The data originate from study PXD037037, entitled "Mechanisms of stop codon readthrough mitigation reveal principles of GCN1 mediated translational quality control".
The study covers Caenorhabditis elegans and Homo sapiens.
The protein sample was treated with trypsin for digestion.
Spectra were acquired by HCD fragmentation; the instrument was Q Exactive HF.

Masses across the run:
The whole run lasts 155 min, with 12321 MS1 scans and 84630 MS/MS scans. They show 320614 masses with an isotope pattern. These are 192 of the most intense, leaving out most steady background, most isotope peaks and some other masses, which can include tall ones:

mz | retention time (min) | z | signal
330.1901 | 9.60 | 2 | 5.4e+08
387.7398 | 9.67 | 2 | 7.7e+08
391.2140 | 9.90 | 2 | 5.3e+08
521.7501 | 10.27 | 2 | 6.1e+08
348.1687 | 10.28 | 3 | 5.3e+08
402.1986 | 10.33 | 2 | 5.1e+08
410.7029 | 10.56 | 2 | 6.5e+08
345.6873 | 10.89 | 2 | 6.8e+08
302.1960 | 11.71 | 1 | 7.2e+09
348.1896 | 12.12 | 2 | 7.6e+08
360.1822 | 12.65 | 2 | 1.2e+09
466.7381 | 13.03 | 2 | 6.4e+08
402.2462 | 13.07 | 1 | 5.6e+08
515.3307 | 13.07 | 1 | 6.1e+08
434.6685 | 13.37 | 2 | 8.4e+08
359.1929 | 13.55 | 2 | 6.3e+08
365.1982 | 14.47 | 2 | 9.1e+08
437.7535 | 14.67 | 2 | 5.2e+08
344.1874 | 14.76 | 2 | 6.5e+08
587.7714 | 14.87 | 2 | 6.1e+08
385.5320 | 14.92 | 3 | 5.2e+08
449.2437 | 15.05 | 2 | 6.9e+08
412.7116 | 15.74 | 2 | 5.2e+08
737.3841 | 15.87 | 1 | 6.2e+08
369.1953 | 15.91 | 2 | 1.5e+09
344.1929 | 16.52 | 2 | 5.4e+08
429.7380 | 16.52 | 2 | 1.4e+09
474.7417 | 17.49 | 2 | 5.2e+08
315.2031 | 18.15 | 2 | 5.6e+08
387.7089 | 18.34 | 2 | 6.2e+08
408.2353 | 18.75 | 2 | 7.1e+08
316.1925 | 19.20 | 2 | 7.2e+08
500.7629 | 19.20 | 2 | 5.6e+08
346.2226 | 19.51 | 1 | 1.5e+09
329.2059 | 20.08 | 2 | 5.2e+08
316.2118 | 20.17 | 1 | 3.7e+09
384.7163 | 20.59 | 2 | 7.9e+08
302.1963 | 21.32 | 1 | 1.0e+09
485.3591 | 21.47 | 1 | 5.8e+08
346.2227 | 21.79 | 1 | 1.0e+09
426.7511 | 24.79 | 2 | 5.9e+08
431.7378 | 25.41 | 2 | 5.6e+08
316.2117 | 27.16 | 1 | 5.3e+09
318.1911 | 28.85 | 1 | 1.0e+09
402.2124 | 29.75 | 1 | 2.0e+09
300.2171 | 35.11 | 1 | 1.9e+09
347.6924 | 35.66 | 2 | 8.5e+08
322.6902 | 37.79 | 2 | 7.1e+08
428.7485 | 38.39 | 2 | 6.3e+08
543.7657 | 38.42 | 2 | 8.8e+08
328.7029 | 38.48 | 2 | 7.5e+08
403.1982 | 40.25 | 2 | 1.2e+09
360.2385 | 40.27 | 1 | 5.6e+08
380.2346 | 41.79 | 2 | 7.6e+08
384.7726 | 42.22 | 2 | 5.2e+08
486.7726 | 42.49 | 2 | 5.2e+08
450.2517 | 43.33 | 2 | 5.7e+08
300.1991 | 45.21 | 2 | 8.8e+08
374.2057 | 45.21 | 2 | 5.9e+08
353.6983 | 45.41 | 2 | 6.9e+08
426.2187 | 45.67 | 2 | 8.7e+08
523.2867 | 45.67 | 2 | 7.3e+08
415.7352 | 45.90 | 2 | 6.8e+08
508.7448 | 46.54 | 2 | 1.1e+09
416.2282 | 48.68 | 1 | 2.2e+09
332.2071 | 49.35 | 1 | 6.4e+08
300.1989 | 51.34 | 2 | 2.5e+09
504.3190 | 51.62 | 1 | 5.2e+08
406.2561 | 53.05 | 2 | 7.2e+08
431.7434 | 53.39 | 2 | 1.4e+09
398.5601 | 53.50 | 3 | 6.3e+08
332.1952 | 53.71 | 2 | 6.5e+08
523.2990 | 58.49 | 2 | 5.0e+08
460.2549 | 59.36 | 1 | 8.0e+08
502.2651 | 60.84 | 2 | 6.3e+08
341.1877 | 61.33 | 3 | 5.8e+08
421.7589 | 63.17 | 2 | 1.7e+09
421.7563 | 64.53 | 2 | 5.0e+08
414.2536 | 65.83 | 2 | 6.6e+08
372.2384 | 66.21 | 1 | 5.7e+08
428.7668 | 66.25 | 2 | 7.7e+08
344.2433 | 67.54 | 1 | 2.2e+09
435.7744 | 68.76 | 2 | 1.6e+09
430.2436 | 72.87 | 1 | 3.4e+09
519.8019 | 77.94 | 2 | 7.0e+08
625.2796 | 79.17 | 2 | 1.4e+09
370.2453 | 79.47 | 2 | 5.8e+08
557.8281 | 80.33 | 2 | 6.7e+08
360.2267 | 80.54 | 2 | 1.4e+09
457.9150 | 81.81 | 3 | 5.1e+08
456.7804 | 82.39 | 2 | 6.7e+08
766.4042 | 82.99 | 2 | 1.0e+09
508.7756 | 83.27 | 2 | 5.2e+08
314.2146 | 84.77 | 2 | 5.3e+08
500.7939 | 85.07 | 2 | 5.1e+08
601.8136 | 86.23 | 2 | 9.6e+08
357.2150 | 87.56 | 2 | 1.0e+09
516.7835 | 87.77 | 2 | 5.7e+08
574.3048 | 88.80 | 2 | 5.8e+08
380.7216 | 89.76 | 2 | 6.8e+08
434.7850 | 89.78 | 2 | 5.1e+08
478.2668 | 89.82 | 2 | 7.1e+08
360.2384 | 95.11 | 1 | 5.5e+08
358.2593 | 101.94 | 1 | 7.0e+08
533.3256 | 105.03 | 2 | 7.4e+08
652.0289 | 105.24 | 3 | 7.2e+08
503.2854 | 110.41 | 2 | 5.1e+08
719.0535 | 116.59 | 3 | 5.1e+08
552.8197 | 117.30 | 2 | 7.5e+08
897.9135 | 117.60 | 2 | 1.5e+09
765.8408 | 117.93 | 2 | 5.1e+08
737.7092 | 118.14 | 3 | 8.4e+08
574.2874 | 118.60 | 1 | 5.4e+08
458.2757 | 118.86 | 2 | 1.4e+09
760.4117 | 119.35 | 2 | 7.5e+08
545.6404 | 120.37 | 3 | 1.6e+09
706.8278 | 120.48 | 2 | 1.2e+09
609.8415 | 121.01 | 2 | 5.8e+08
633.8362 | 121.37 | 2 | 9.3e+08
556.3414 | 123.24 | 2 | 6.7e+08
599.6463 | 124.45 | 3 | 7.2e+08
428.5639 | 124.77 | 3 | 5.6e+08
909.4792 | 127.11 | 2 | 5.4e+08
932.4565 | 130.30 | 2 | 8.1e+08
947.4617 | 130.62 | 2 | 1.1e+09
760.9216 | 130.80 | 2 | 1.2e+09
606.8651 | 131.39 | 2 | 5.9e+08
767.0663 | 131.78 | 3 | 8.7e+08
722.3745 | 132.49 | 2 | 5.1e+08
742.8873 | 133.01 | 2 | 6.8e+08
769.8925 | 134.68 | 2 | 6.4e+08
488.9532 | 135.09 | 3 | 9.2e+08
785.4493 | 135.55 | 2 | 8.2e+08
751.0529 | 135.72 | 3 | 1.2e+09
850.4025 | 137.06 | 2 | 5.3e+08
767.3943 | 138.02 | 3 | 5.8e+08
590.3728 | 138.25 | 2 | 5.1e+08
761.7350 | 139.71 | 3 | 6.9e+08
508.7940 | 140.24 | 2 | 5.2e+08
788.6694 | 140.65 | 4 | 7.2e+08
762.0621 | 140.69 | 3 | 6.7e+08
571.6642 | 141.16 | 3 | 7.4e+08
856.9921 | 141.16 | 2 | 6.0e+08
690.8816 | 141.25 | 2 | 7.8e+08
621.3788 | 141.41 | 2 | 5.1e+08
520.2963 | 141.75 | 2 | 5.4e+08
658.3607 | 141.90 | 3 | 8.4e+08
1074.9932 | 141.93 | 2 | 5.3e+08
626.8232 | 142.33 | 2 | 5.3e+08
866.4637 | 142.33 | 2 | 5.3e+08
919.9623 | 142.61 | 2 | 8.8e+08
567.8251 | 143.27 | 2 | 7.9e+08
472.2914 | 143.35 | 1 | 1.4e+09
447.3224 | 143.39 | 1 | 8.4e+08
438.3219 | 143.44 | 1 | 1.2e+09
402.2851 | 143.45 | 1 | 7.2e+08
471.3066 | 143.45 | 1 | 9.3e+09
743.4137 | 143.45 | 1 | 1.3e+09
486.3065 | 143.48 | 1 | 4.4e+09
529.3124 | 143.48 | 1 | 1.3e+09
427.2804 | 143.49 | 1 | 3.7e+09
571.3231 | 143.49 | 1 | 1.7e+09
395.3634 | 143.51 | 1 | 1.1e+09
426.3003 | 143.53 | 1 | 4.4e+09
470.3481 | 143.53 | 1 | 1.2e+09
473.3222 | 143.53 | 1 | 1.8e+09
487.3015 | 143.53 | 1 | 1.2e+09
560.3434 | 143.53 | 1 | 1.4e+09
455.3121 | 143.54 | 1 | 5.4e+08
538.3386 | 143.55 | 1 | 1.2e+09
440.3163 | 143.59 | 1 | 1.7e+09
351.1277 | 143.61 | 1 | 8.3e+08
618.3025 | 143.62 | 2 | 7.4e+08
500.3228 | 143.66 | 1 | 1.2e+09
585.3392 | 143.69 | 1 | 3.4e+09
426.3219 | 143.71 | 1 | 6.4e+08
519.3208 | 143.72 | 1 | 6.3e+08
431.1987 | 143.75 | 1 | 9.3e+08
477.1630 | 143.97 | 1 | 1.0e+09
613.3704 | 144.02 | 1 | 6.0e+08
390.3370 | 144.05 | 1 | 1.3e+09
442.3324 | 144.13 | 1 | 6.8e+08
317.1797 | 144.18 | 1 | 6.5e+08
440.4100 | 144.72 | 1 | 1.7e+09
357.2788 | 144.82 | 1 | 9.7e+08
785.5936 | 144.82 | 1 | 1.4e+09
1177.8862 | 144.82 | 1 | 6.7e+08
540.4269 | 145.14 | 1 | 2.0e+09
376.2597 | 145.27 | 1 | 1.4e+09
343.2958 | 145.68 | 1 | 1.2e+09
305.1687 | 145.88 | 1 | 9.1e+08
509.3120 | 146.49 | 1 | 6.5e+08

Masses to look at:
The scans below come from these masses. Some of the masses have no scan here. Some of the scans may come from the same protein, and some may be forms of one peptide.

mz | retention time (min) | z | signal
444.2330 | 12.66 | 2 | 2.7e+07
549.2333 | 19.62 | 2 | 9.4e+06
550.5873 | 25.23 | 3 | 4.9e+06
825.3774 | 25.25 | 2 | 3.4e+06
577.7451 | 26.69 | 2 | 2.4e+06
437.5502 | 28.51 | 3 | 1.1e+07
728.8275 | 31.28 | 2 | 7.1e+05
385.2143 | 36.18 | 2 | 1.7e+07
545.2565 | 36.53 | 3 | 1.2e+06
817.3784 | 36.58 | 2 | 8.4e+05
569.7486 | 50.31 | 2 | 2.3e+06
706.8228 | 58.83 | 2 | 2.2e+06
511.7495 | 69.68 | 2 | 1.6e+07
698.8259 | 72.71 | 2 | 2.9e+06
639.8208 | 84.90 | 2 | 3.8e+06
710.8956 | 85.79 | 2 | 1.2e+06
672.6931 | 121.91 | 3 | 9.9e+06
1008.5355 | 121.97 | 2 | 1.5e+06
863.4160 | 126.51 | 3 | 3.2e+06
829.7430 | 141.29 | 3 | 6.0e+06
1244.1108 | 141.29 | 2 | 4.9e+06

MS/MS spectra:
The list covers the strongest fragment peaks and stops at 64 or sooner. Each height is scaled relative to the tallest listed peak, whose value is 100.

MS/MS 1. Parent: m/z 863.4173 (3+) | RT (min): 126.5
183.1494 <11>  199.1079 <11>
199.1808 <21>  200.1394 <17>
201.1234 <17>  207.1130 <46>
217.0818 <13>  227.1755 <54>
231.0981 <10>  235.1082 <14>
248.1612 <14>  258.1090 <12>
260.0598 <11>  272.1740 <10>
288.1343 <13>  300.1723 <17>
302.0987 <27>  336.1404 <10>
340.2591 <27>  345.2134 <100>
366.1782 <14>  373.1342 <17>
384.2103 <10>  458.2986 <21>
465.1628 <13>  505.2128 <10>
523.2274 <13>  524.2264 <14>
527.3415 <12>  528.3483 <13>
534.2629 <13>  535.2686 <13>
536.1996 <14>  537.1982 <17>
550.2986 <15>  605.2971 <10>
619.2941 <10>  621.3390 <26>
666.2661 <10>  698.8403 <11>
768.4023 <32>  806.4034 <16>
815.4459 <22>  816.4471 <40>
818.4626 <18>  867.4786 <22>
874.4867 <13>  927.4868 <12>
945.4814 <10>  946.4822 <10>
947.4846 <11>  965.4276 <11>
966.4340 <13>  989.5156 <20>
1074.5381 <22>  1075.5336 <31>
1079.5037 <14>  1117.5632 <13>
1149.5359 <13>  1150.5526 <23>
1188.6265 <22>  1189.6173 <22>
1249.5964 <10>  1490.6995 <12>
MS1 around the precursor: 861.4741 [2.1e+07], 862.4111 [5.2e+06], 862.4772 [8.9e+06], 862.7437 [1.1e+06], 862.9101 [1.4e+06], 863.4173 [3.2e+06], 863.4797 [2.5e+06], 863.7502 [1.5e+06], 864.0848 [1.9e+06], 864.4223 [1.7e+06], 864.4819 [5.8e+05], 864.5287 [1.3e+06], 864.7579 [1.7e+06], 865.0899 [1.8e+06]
Interpreted peaks: 248.16 [y2+ +TK]; 345.21 [y3+ +P]; 458.30 [y4+ +L]; 874.49 [y8+]; 989.52 [y9+ +D]; 1117.56 [y10+ +Q]; 1188.63 [y11+ +A]; 366.18 [b3+ +LN(deam)H]; 550.30 [b5+ +LA]; 621.34 [b6+ +A]; 768.40 [b7+ +F]; 867.48 [b8+ +V]; 1079.50 [b10-NH3+]; 201.12 [a2+]
Candidate: LN(deam)HLAAFVNDGC(cam)SAQDSESLLPTK - 95%
Protein: Transmembrane protein (CELE_W05F2.3, Q9TYT8)

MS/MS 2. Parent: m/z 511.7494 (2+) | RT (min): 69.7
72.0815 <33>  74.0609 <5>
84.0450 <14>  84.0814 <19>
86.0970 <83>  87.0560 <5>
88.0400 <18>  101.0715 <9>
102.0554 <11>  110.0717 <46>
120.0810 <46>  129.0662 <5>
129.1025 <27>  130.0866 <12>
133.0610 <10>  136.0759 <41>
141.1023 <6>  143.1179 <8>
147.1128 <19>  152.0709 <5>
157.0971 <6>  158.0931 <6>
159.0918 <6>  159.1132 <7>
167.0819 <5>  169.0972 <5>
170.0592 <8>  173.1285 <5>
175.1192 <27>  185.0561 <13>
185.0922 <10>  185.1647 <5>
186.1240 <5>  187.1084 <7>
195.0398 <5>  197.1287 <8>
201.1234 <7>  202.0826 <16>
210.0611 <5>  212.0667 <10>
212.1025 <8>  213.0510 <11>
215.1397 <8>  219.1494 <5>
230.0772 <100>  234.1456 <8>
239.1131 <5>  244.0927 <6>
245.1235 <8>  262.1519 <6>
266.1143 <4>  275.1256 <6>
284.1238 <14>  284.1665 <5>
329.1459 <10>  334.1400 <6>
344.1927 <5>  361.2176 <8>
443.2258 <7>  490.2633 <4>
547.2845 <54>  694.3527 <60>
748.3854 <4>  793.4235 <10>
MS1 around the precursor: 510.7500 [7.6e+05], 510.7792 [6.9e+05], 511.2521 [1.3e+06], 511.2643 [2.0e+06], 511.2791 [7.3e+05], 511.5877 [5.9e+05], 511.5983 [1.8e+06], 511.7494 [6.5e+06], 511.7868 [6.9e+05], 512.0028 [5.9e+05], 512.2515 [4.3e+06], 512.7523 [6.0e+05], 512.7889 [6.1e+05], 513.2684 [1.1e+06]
Interpreted peaks: 175.12 [y1+ +R]; 262.15 [y2+ +S]; 361.22 [y3+ +V]; 490.26 [y4+ +E]; 547.28 [y5+ +G]; 694.35 [y6+ +F]; 793.42 [y7+ +V]; 230.08 [b2+ +DN]; 329.15 [b3+ +V]; 158.09 [y1-NH3+]; 245.12 [y2-NH3+]; 344.19 [y3-NH3+]; 212.07 [b2-H2O+]; 213.05 [b2-NH3+]; 88.04 [a1+]; 202.08 [a2+]; 159.11 [int(VS-CO)]; 169.10 [int(VS-H2O)]; 187.11 [int(VS)]; 334.14 [int(FGE)]; 72.08 [Imm-V]; 84.05 [Imm-E-H2O]; 87.06 [Imm-N]; 102.06 [Imm-E]; 120.08 [Imm-F]
Candidate: DNVFGEVSR - 99%
Protein: Peptide transporter family 1 (pept-1, Q21219)

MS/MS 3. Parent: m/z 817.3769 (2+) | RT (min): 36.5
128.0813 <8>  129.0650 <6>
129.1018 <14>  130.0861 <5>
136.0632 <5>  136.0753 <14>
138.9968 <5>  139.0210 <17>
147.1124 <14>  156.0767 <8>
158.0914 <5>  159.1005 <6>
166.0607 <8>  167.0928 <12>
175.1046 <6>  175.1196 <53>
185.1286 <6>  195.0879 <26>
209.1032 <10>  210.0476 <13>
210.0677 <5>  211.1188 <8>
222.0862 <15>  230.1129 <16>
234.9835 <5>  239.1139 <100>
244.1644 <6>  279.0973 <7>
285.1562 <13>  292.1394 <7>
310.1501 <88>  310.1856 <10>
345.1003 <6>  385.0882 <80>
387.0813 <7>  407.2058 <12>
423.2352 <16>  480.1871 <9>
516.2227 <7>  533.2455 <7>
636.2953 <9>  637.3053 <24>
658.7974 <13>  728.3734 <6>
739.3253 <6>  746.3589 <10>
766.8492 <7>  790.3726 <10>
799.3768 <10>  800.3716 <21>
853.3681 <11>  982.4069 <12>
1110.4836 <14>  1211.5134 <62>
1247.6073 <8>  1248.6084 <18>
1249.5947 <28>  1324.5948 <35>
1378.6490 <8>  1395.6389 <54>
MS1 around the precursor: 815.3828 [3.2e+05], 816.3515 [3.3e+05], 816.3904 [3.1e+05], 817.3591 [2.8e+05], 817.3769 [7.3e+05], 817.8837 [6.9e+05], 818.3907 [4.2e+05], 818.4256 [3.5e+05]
Interpreted peaks: 175.12 [y1+ +R]; 407.21 [y3+ +TM]; 637.31 [y5+ +TE]; 853.37 [y7+ +TD]; 982.41 [y8+ +E]; 1110.48 [y9+ +Q]; 1211.51 [y10+ +T]; 1324.59 [y11+ +I]; 1395.64 [y12+ +A]; 766.85 [y13++ +H]; 239.11 [b2+ +TH]; 310.15 [b3+ +A]; 423.24 [b4+ +I]; 158.09 [y1-NH3+]; 292.14 [b3-H2O+]; 211.12 [a2+]; 185.13 [int(AI)]; 209.10 [int(HA)]; 230.11 [int(TQ)]
Candidate: THAITQETDTETMR - 99%
Protein: Intermediate filament protein ifa-1 (ifa-1, P90901)

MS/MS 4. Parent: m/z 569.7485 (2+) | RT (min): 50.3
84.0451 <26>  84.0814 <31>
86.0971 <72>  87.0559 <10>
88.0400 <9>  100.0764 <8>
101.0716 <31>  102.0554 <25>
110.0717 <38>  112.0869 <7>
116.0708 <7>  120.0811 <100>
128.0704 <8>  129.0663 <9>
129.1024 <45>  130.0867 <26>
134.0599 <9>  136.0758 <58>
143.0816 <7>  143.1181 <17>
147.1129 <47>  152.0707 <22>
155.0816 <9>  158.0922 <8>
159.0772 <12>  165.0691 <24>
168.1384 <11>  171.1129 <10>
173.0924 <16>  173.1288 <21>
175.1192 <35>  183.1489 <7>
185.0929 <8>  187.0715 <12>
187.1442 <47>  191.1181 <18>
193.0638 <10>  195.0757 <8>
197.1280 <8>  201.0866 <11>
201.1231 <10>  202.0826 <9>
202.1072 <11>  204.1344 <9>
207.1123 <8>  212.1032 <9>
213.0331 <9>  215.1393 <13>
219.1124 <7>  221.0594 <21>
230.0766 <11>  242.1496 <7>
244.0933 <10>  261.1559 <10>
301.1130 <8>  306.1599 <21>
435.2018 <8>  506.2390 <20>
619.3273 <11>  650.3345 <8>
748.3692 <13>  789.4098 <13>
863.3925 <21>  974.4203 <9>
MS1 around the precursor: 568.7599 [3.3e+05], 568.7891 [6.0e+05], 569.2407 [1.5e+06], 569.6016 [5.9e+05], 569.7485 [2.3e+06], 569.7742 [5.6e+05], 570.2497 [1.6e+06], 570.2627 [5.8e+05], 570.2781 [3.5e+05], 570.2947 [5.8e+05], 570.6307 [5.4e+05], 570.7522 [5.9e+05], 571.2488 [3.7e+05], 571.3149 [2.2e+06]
Interpreted peaks: 175.12 [y1+ +R]; 306.16 [y2+ +M]; 435.20 [y3+ +E]; 506.24 [y4+ +A]; 619.33 [y5+ +L]; 748.37 [y6+ +E]; 863.39 [y7+ +D]; 158.09 [y1-NH3+]; 974.42 [y8-NH3+]; 212.10 [b2-CH4SO+]; 84.05 [Imm-E-H2O]; 86.10 [Imm-L/I]; 88.04 [Imm-D]; 101.07 [Imm-Q]; 102.06 [Imm-E]; 112.09 [Imm-R-NH3]
Candidate: M(ox)QDELAEMR - 99%
Protein: Intermediate filament protein ifa-1 (ifa-1, P90901)

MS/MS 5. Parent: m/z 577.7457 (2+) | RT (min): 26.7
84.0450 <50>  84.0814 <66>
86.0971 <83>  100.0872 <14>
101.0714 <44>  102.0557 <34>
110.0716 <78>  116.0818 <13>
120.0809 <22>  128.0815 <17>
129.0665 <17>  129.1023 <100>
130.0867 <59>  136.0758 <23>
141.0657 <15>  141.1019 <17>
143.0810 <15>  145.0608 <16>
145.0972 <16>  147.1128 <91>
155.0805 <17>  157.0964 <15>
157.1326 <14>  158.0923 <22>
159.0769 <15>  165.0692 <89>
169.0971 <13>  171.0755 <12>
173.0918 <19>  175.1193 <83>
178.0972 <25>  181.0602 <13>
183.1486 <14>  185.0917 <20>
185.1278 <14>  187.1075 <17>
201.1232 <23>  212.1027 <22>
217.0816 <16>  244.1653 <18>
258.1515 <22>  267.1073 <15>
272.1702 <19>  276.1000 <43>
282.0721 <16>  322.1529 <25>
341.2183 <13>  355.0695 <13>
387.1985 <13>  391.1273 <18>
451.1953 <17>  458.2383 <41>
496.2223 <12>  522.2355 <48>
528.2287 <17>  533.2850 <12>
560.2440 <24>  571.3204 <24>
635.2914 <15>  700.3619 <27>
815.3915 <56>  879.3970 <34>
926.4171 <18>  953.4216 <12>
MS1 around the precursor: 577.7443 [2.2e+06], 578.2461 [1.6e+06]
Relative to scan 4, this peptide measures about 15.99 Da heavier. The peaks in common include scan 4's y1+. Shifted by that mass: scan 4's y2+ to 322.15, y3+ to 451.20, y4+ to 522.24, y7+ to 879.40.
Interpreted peaks: 175.12 [y1+ +R]; 322.15 [y2+ +M(ox)]; 451.20 [y3+ +E]; 522.24 [y4+ +A]; 879.40 [y7+ +DEL]; 276.10 [b2+ +M(ox)Q]; 391.13 [b3+ +D]; 158.09 [y1-NH3+]; 387.20 [y3-CH4SO+]; 458.24 [y4-CH4SO+]; 571.32 [y5-CH4SO+]; 700.36 [y6-CH4SO+]; 815.39 [y7-CH4SO+]; 212.10 [b2-CH4SO+]; 84.05 [Imm-E-H2O]; 86.10 [Imm-L/I]; 101.07 [Imm-Q]; 102.06 [Imm-E]
Candidate: M(ox)QDELAEM(ox)R - 99%
Protein: Intermediate filament protein ifa-1 (ifa-1, P90901)

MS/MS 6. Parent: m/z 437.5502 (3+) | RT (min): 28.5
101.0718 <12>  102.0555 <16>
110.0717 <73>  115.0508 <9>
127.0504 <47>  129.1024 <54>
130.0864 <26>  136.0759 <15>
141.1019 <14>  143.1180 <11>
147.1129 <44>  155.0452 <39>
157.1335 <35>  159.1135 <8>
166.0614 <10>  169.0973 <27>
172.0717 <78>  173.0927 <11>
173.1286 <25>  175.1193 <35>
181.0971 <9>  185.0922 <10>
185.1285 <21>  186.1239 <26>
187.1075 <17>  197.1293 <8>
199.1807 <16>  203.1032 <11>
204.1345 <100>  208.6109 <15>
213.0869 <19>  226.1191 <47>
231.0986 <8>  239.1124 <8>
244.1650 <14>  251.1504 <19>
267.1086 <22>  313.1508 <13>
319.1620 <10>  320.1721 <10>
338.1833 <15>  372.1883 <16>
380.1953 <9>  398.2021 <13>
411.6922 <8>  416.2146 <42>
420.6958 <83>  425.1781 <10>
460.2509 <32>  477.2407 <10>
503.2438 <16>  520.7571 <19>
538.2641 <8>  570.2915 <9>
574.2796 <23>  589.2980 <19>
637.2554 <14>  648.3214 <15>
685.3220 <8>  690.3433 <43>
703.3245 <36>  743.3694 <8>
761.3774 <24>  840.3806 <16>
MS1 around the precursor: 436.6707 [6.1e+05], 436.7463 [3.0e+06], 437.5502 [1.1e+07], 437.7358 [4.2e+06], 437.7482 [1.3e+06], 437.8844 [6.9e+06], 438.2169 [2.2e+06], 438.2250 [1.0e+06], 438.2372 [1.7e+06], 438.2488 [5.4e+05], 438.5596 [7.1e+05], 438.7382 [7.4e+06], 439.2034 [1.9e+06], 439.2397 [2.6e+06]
Interpreted peaks: 147.11 [y1+ +K]; 204.13 [y2+ +G]; 319.16 [y3+ +D]; 416.21 [y4+ +P]; 208.61 [y4++]; 503.24 [y5+ +S]; 574.28 [y6+ +A]; 703.32 [y7+ +E]; 840.38 [y8+ +H]; 420.70 [y8++]; 477.24 [y9++ +I]; 520.76 [y10++ +S]; 570.29 [y11++ +V]; 172.07 [b2+ +GN]; 129.10 [y1-H2O+]; 130.09 [y1-NH3+]; 186.12 [y2-H2O+]; 187.11 [y2-NH3+]; 398.20 [y4-H2O+]; 685.32 [y7-H2O+]; 411.69 [y8-H2O++]; 155.05 [b2-NH3+]; 185.09 [int(SP)]; 213.09 [int(PD)]; 239.11 [int(HE-CO)]; 251.15 [int(IH)]; 267.11 [int(HE)]; 320.17 [int(SIH-H2O)]; 338.18 [int(SIH)]; 380.20 [int(IHE)]; 425.18 [int(HEAS)]; 102.06 [Imm-E]; 110.07 [Imm-H]
Candidate: GNVSIHEASPDGK - 99%
Protein: Intermediate filament protein ifa-1 (ifa-1, P90901)
Probably mixed in: LATEAVDR (2+, m/z 437.74): 175.12 [y1+]; 185.13 [b2+]; 460.25 [y4+]; 589.30 [y5+]; 690.34 [y6+]; 761.38 [y7+]

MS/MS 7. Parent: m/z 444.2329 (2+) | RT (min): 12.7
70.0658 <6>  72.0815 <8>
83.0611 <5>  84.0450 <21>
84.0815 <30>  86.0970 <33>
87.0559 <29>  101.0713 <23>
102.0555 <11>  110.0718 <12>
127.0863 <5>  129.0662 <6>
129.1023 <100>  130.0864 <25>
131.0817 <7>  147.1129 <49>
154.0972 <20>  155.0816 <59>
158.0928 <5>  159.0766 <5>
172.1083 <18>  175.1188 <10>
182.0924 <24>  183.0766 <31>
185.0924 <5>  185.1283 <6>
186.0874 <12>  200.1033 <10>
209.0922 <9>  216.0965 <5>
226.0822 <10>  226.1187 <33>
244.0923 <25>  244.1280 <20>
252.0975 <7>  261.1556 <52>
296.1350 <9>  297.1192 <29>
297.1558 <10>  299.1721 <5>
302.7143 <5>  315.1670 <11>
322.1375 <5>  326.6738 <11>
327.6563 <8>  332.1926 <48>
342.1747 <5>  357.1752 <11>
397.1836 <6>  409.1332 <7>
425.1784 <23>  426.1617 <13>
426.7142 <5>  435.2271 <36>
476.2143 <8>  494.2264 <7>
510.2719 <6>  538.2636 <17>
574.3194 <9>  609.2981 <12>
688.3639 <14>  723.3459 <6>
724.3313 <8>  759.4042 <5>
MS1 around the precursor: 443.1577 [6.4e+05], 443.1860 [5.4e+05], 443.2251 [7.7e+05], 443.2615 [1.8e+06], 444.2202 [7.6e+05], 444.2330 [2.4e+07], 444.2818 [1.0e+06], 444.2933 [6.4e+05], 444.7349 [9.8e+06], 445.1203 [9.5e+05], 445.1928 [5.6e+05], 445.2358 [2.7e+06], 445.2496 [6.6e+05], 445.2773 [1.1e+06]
Interpreted peaks: 147.11 [y1+ +K]; 261.16 [y2+ +N]; 332.19 [y3+ +A]; 688.36 [y6+ +LDQ]; 759.40 [y7+ +A]; 200.10 [b2+ +QA]; 129.10 [y1-H2O+]; 130.09 [y1-NH3+]; 244.13 [y2-NH3+]; 315.17 [y3-NH3+]; 182.09 [b2-H2O+]; 183.08 [b2-NH3+]; 538.26 [b5-H2O+]; 609.30 [b6-H2O+]; 723.35 [b7-H2O+]; 724.33 [b7-NH3+]; 101.07 [a1+]; 172.11 [a2+]; 435.23 [prec-H2O++]; 158.09 [int(AN-CO)]; 185.13 [int(AL)]; 186.09 [int(AN)]; 216.10 [int(DQ-CO)]; 244.09 [int(DQ)]; 357.18 [int(LDQ)]; 84.05 [Imm-Q-NH3]; 84.08 [Imm-K-NH3]; 86.10 [Imm-L/I]; 87.06 [Imm-N]
Candidate: QALDQANK - 85%; alternatively something unlisted - 15%
Protein: Janus kinase and microtubule-interacting protein 3 (JAKMIP3, Q5VZ66, Homo sapiens)

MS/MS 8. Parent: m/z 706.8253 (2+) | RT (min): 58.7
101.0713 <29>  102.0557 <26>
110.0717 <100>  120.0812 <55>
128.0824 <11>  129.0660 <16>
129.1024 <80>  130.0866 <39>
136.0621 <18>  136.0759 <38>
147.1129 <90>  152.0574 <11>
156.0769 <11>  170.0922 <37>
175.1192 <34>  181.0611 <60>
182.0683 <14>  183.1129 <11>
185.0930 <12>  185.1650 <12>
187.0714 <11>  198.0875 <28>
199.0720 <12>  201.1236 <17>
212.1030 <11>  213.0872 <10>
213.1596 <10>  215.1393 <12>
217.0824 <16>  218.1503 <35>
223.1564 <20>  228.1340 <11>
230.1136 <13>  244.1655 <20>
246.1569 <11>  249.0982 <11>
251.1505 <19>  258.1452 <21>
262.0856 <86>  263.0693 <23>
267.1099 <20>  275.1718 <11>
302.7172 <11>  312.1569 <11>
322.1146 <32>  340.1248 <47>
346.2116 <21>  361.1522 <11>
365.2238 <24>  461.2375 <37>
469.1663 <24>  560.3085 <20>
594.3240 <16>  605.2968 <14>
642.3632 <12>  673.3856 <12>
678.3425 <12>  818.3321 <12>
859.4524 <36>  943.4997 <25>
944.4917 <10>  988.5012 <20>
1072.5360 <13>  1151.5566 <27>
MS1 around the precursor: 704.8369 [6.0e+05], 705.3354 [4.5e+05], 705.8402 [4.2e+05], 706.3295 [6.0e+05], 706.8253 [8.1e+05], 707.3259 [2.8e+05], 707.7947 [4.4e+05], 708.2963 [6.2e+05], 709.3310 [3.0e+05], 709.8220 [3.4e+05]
Interpreted peaks: 147.11 [y1+ +K]; 275.17 [y2+ +Q]; 346.21 [y3+ +A]; 461.24 [y4+ +D]; 560.31 [y5+ +V]; 673.39 [y6+ +L]; 859.45 [y8+ +GE]; 988.50 [y9+ +E]; 1151.56 [y10+ +Y]; 262.09 [b2+ +NM(ox)]; 129.10 [y1-H2O+]; 130.09 [y1-NH3+]; 258.15 [y2-NH3+]; 198.09 [b2-CH4SO+]; 361.15 [b3-CH4SO+]; 101.07 [Imm-Q]; 102.06 [Imm-E]; 136.08 [Imm-Y]
Candidate: NM(ox)YEGELVDAQK - 99%
Protein: Intermediate filament protein ifa-1 (ifa-1, P90901)

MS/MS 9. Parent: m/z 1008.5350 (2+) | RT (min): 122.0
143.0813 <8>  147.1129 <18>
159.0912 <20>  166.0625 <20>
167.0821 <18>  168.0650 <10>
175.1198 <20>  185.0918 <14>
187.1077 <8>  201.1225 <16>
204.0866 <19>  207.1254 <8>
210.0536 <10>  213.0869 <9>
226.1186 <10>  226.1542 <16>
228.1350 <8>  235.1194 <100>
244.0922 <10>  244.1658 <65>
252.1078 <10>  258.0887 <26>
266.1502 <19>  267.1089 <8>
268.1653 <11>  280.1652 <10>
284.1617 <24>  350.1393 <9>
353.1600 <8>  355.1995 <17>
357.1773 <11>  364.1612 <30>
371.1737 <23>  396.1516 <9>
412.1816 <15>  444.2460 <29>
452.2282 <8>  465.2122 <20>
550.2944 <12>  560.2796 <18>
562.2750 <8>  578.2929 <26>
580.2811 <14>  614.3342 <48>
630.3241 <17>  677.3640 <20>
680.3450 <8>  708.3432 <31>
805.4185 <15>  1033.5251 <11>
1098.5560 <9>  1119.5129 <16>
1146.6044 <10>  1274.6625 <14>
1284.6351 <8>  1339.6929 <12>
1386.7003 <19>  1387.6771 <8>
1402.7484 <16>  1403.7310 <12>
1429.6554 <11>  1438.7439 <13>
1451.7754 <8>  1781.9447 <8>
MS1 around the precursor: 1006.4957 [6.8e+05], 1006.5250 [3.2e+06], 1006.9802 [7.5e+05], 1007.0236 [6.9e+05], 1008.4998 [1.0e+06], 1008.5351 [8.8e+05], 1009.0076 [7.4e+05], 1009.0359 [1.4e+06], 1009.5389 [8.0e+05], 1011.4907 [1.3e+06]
Interpreted peaks: 147.11 [y1+ +K]; 244.17 [y2+ +P]; 614.33 [y5+ +PC(cam)I]; 1098.56 [y9+]; 1339.69 [y11+ +QL]; 1438.74 [y12+ +V]; 1781.94 [y15+ +ETL]; 235.12 [b2+ +PH]; 364.16 [b3+ +E]; 465.21 [b4+ +T]; 578.29 [b5+ +L]; 677.36 [b6+ +V]; 805.42 [b7+ +Q]; 1033.53 [b9+ +LD]; 1146.60 [b10+ +L]; 1274.66 [b11+ +Q]; 1402.75 [b12+ +Q]; 226.15 [y2-H2O+]; 560.28 [b5-H2O+]; 207.13 [a2+]; 550.29 [a5+]; 226.12 [int(QP)]; 228.14 [int(VQ)]; 258.09 [int(PC(cam))]; 267.11 [int(HE)]; 357.18 [int(QLD)]; 371.17 [int(PC(cam)I)]
Candidate: PHETLVQLDLQQPC(cam)IPK - 99%
Protein: DUF3810 domain-containing protein (C23H3.2, H2KYX4)

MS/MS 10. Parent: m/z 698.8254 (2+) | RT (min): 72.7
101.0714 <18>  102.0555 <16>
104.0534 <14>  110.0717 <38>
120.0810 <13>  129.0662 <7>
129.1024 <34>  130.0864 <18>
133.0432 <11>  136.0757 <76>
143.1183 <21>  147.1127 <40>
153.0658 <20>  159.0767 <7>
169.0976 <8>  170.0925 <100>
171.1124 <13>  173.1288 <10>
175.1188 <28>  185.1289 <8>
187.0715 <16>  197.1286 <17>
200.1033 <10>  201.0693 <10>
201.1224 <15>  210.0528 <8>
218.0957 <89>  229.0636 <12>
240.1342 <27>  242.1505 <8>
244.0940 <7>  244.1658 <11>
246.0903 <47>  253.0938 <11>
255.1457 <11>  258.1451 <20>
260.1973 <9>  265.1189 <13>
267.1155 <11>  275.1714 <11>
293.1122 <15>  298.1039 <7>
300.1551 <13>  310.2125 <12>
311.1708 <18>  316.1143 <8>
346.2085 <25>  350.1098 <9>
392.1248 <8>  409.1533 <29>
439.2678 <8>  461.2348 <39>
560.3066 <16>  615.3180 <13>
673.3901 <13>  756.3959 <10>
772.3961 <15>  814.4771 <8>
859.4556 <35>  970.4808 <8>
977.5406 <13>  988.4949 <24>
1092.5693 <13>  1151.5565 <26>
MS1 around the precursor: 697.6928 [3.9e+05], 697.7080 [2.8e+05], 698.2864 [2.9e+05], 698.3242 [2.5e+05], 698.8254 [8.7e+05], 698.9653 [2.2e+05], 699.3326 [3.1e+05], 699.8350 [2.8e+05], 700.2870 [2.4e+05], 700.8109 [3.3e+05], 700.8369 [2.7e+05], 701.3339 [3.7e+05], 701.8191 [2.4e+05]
Relative to scan 8, this peptide measures about 16.00 Da lighter. The peaks in common include that scan's y2+, y3+, y4+, y5+, y6+, y8+, y9+ and y10+. Shifted by that mass: scan 8's b2+ to 246.09.
Interpreted peaks: 147.11 [y1+ +K]; 275.17 [y2+ +Q]; 346.21 [y3+ +A]; 461.23 [y4+ +D]; 560.31 [y5+ +V]; 673.39 [y6+ +L]; 859.46 [y8+ +GE]; 988.49 [y9+ +E]; 1151.56 [y10+ +Y]; 246.09 [b2+ +NM]; 409.15 [b3+ +Y]; 129.10 [y1-H2O+]; 130.09 [y1-NH3+]; 258.15 [y2-NH3+]; 970.48 [y9-H2O+]; 229.06 [b2-NH3+]; 392.12 [b3-NH3+]; 218.10 [a2+]; 159.08 [int(EG-CO)]; 187.07 [int(EG)]; 200.10 [int(AQ)]; 265.12 [int(YE-CO)]; 293.11 [int(YE)]; 298.10 [int(EGE-H2O)]; 300.16 [int(GEL)]; 316.11 [int(EGE)]; 101.07 [Imm-Q]; 102.06 [Imm-E]; 104.05 [Imm-M]; 136.08 [Imm-Y]
Candidate: NMYEGELVDAQK - 99%
Protein: Intermediate filament protein ifa-1 (ifa-1, P90901)

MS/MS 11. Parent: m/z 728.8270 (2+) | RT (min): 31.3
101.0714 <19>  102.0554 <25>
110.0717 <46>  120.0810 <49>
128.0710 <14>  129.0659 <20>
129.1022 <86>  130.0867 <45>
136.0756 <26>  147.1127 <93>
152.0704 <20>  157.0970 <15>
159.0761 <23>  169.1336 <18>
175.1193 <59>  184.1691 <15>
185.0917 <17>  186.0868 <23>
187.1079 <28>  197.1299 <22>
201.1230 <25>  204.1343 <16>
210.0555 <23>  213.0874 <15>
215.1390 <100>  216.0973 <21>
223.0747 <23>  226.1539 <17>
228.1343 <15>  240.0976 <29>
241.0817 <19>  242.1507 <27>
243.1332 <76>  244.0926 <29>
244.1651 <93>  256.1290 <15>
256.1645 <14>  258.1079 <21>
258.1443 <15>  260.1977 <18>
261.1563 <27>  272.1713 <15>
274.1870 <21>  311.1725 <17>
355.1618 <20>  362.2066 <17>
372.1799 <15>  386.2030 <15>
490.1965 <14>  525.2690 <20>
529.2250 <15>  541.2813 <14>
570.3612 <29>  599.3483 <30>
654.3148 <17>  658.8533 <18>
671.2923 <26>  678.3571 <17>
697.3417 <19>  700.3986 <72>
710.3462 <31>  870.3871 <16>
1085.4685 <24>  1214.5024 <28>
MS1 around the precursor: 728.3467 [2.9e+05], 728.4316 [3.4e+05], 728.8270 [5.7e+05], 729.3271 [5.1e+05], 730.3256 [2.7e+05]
Interpreted peaks: 147.11 [y1+ +K]; 261.16 [y2+ +N]; 362.21 [y3+ +T]; 525.27 [y4+ +Y]; 654.31 [y5+ +E]; 870.39 [y7+ +SE]; 1085.47 [y9+ +NT]; 1214.50 [y10+ +E]; 243.13 [b2+ +IE]; 372.18 [b3+ +E]; 129.10 [y1-H2O+]; 130.09 [y1-NH3+]; 215.14 [a2+]; 102.06 [Imm-E]; 136.08 [Imm-Y]
Candidate: IEENTSEEYTNK - 99%
Protein: JmjC domain-containing protein (jmjd-3.2, Q19760)

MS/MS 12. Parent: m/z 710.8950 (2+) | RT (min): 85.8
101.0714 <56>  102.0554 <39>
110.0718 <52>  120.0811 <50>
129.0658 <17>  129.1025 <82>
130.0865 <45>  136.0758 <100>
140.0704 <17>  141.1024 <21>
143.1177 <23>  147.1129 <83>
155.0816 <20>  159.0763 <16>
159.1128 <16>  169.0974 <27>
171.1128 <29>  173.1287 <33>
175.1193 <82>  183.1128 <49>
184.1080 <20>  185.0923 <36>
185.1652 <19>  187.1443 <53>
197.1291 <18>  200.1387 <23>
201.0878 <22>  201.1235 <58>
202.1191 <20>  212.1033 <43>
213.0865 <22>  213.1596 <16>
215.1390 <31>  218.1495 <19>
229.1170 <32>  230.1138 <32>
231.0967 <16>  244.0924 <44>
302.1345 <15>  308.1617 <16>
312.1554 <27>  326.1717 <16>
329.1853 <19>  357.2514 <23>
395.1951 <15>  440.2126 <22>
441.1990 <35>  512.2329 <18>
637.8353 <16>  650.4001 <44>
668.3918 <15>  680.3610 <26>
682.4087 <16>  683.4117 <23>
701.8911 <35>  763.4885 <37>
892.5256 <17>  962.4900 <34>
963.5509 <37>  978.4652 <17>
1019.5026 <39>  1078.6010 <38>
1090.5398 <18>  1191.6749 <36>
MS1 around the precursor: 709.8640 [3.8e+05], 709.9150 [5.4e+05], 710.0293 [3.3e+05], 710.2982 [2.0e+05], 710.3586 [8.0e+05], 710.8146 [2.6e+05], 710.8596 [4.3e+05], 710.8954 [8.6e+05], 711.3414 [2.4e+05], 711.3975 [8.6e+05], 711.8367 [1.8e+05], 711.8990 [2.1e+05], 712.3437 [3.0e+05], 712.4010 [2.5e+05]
Interpreted peaks: 147.11 [y1+ +K]; 650.40 [y5+]; 763.49 [y6+ +I]; 892.53 [y7+ +E]; 1078.60 [y9+ +DA]; 1191.67 [y10+ +L]; 230.11 [b2+ +QT]; 637.84 [b11++]; 129.10 [y1-H2O+]; 130.09 [y1-NH3+]; 212.10 [b2-H2O+]; 213.09 [b2-NH3+]; 326.17 [b3-NH3+]; 440.21 [b4-H2O+]; 441.20 [b4-NH3+]; 512.23 [b5-NH3+]; 101.07 [a1+]; 202.12 [a2+]; 701.89 [prec-H2O++]; 102.06 [Imm-E]; 136.08 [Imm-Y]
Candidate: QTLDAEIAIYRK - 99%
Protein: Intermediate filament protein ifa-1 (ifa-1, P90901)

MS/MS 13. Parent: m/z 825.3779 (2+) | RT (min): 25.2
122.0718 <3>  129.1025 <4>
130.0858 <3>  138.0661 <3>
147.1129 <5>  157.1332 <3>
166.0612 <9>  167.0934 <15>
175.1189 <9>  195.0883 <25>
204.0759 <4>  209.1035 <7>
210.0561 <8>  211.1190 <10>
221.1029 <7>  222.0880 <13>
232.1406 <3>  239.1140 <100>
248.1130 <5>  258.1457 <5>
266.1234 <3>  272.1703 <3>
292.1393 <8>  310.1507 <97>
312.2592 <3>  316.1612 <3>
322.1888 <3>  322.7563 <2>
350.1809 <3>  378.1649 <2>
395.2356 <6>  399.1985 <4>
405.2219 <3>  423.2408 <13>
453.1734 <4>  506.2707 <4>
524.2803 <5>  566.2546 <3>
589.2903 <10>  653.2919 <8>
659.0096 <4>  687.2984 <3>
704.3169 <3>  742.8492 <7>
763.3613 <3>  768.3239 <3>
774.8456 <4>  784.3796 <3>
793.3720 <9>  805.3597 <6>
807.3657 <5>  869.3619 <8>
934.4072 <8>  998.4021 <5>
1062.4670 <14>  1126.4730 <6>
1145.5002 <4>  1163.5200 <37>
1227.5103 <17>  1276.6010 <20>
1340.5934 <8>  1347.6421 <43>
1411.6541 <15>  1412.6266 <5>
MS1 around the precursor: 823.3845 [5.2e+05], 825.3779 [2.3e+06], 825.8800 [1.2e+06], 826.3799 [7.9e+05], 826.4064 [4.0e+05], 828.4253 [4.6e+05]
Relative to scan 3, the neutral mass is about 16.00 Da heavier. Shared peaks include that scan's b2+, b3+, b4+ and y1+. Shifted by that mass: scan 3's y5+ to 653.29, y7+ to 869.36, y8+ to 998.40, y9+ to 1126.47, y10+ to 1227.51.
Interpreted peaks: 175.12 [y1+ +R]; 653.29 [y5+]; 768.32 [y6+ +D]; 869.36 [y7+ +T]; 998.40 [y8+ +E]; 1126.47 [y9+ +Q]; 1227.51 [y10+ +T]; 1340.59 [y11+ +I]; 1411.65 [y12+ +A]; 774.85 [y13++ +H]; 239.11 [b2+ +TH]; 310.15 [b3+ +A]; 423.24 [b4+ +I]; 524.28 [b5+ +T]; 589.29 [y5-CH4SO+]; 704.32 [y6-CH4SO+]; 934.41 [y8-CH4SO+]; 1062.47 [y9-CH4SO+]; 1163.52 [y10-CH4SO+]; 1276.60 [y11-CH4SO+]; 1347.64 [y12-CH4SO+]; 742.85 [y13-CH4SO++]; 221.10 [b2-H2O+]; 292.14 [b3-H2O+]; 405.22 [b4-H2O+]; 506.27 [b5-H2O+]; 763.36 [b7-H2O+]; 211.12 [a2+]; 793.37 [prec-CH4SO++]; 209.10 [int(HA)]; 322.19 [int(HAI)]
Candidate: THAITQETDTETM(ox)R - 99%
Protein: Intermediate filament protein ifa-1 (ifa-1, P90901)

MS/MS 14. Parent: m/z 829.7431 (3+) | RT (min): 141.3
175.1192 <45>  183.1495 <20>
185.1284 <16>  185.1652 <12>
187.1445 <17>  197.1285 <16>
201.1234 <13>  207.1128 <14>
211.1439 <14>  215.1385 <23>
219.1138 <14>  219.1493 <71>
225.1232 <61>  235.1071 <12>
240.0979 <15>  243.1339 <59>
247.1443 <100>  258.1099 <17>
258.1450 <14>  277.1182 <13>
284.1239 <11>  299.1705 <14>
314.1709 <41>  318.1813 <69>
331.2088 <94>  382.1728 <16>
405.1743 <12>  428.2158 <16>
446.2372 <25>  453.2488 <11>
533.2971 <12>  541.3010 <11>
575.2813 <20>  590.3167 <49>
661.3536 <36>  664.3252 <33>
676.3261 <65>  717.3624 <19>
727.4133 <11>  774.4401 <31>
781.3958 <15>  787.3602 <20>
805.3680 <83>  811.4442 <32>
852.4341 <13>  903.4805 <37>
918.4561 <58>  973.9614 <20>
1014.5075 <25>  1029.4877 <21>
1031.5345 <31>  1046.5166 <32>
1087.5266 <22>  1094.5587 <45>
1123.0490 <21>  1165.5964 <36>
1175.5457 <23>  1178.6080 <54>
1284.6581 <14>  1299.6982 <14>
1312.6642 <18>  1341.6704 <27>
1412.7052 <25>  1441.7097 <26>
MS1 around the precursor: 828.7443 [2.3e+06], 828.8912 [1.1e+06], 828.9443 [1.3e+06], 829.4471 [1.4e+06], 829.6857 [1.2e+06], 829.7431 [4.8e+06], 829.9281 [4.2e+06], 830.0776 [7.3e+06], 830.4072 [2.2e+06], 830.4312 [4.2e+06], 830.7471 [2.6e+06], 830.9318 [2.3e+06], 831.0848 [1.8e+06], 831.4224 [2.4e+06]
Interpreted peaks: 175.12 [y1+ +R]; 331.21 [y3+ +GV]; 446.24 [y4+ +D]; 575.28 [y5+ +E]; 676.33 [y6+ +T]; 805.37 [y7+ +E]; 918.46 [y8+ +L]; 1046.52 [y9+ +Q]; 1175.55 [y10+ +E]; 973.96 [y17++]; 1087.53 [y19++ +NL]; 1123.05 [y20++ +A]; 243.13 [b2+ +(ac)-SI]; 314.17 [b3+ +A]; 428.22 [b4+ +N]; 541.30 [b5+ +L]; 811.44 [b7+ +NR]; 1094.56 [b10+ +PAD]; 1165.60 [b11+ +A]; 1312.66 [b12+ +F]; 1441.71 [b13+ +E]; 787.36 [y7-H2O+]; 1029.49 [y9-NH3+]; 225.12 [b2-H2O+]; 215.14 [a2+]; 185.13 [int(IA)]; 219.11 [int(AF)]; 240.10 [int(EQ-H2O)]; 258.11 [int(EQ)]; 277.12 [int(FE)]; 284.12 [int(PAD)]; 299.17 [int(IAN)]; 405.17 [int(FEQ)]
Candidate: (ac)-SIANLNRPADAFEQLETEDGVR - 99%
Protein: SUI1 domain-containing protein (eif-1, Q967F1)

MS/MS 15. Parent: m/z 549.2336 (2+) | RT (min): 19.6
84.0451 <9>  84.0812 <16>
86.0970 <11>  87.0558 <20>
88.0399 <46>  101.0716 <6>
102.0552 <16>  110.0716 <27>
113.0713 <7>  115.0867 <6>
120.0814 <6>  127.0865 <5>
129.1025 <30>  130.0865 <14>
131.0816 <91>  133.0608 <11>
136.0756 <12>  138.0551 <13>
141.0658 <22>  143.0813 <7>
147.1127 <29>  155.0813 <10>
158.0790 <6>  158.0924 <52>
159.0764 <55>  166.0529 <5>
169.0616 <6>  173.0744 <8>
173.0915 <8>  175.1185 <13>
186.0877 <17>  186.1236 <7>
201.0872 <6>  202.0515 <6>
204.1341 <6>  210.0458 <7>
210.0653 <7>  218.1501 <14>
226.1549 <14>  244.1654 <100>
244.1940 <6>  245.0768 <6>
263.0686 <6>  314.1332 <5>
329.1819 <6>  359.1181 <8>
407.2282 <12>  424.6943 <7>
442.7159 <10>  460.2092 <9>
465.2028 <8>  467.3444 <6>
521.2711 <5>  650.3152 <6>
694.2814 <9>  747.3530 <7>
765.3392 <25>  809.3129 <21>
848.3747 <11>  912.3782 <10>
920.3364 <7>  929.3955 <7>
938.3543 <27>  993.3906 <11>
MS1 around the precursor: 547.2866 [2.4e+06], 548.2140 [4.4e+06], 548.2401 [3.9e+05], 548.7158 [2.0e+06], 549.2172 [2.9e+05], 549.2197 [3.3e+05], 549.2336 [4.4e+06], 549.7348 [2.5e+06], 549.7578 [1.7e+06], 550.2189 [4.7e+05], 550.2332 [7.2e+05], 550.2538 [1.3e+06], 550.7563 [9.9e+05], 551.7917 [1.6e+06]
Interpreted peaks: 147.11 [y1+ +K]; 244.17 [y2+ +P]; 407.23 [y3+ +Y]; 521.27 [y4+ +N]; 650.32 [y5+ +E]; 765.34 [y6+ +D]; 912.38 [y7+ +M(ox)]; 186.09 [b2+ +NA]; 129.10 [y1-H2O+]; 130.09 [y1-NH3+]; 226.15 [y2-H2O+]; 848.37 [y7-CH4SO+]; 169.06 [b2-NH3+]; 87.06 [a1+]; 158.09 [a2+]; 359.12 [int(DEN)]; 84.05 [Imm-E-H2O]; 84.08 [Imm-K-NH3]; 88.04 [Imm-D]; 102.06 [Imm-E]; 136.08 [Imm-Y]
Candidate: NAM(ox)DENYPK - 99%
Protein: DUF3810 domain-containing protein (C23H3.2, H2KYX4)

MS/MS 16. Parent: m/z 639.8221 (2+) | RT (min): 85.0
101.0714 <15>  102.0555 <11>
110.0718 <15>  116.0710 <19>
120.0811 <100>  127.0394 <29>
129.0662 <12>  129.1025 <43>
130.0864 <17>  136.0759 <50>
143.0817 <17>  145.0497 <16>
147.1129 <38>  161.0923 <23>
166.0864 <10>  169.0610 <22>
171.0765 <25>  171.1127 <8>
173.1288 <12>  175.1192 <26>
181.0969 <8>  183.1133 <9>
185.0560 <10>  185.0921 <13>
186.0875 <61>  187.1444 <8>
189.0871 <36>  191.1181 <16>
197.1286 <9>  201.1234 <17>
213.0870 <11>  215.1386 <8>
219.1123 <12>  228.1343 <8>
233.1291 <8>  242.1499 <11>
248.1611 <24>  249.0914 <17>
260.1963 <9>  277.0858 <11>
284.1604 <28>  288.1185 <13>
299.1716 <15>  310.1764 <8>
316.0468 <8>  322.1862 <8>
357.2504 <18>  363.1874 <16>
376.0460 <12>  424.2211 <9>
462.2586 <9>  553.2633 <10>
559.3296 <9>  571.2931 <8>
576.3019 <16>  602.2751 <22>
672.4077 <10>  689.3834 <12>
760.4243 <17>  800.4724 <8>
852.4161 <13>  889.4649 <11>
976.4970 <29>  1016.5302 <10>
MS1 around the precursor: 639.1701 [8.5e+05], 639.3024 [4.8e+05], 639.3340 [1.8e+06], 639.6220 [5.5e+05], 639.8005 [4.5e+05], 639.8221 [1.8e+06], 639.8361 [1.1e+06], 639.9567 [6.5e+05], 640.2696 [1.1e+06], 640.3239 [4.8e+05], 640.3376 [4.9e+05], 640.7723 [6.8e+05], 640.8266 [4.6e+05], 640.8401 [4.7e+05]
Interpreted peaks: 147.11 [y1+ +K]; 310.18 [y2+ +Y]; 424.22 [y3+ +N]; 553.26 [y4+ +E]; 852.42 [y7+ +DAL]; 186.09 [b2+ +GQ]; 299.17 [b3+ +L]; 129.10 [y1-H2O+]; 130.09 [y1-NH3+]; 169.06 [b2-NH3+]; 101.07 [Imm-Q]; 102.06 [Imm-E]; 136.08 [Imm-Y]
Candidate: GQLQDALENYK - 99%
Protein: UDP-N-acetylglucosamine--peptide N-acetylglucosaminyltransferase (ogt-1, O18158)
Probably mixed in: STLSEALNVDTK (2+, m/z 639.33): 189.09 [b2+]; 248.16 [y2+]; 363.19 [y3+]; 462.26 [y4+]; 576.30 [y5+]; 689.38 [y6+]; 760.42 [y7+]; 889.46 [y8+]; 976.50 [y9+]

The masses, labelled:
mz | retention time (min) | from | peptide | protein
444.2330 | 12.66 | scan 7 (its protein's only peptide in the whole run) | QALDQANK | JAKMIP3 (rests on one peptide)
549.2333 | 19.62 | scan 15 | NAM(ox)DENYPK | C23H3.2
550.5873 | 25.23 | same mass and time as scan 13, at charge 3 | THAITQETDTETM(ox)R | ifa-1
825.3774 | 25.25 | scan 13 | THAITQETDTETM(ox)R | ifa-1
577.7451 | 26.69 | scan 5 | M(ox)QDELAEM(ox)R | ifa-1
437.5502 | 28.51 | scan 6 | GNVSIHEASPDGK | ifa-1
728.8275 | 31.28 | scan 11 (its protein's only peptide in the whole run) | IEENTSEEYTNK | jmjd-3.2 (rests on one peptide)
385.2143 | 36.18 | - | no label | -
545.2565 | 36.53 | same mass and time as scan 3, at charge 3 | THAITQETDTETMR | ifa-1
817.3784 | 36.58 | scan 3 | THAITQETDTETMR | ifa-1
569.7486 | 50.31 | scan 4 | M(ox)QDELAEMR | ifa-1
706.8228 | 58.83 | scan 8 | NM(ox)YEGELVDAQK | ifa-1
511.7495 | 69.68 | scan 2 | DNVFGEVSR | pept-1
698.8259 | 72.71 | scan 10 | NMYEGELVDAQK | ifa-1
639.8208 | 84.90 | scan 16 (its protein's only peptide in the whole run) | GQLQDALENYK | ogt-1 (rests on one peptide)
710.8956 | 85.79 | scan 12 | QTLDAEIAIYRK | ifa-1
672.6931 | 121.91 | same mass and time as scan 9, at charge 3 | PHETLVQLDLQQPC(cam)IPK | C23H3.2
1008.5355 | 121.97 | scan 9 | PHETLVQLDLQQPC(cam)IPK | C23H3.2
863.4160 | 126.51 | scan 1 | LN(deam)HLAAFVNDGC(cam)SAQDSESLLPTK | Transmembrane protein (Q9TYT8)
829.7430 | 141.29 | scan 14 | (ac)-SIANLNRPADAFEQLETEDGVR | eif-1
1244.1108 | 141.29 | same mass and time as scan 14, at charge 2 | (ac)-SIANLNRPADAFEQLETEDGVR | eif-1

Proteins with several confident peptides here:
- Scans 3, 4, 5, 6, 8, 10, 12 and 13: 5 peptides of Intermediate filament protein ifa-1 (ifa-1, P90901). These scans cover residues 117-128, 147-155, 402-413, 434-447 and 465-477 of its 575 residues.
- Scans 9 and 15: 2 peptides of DUF3810 domain-containing protein (C23H3.2, H2KYX4). These scans cover residues 120-128 and 257-273 of its 349 residues.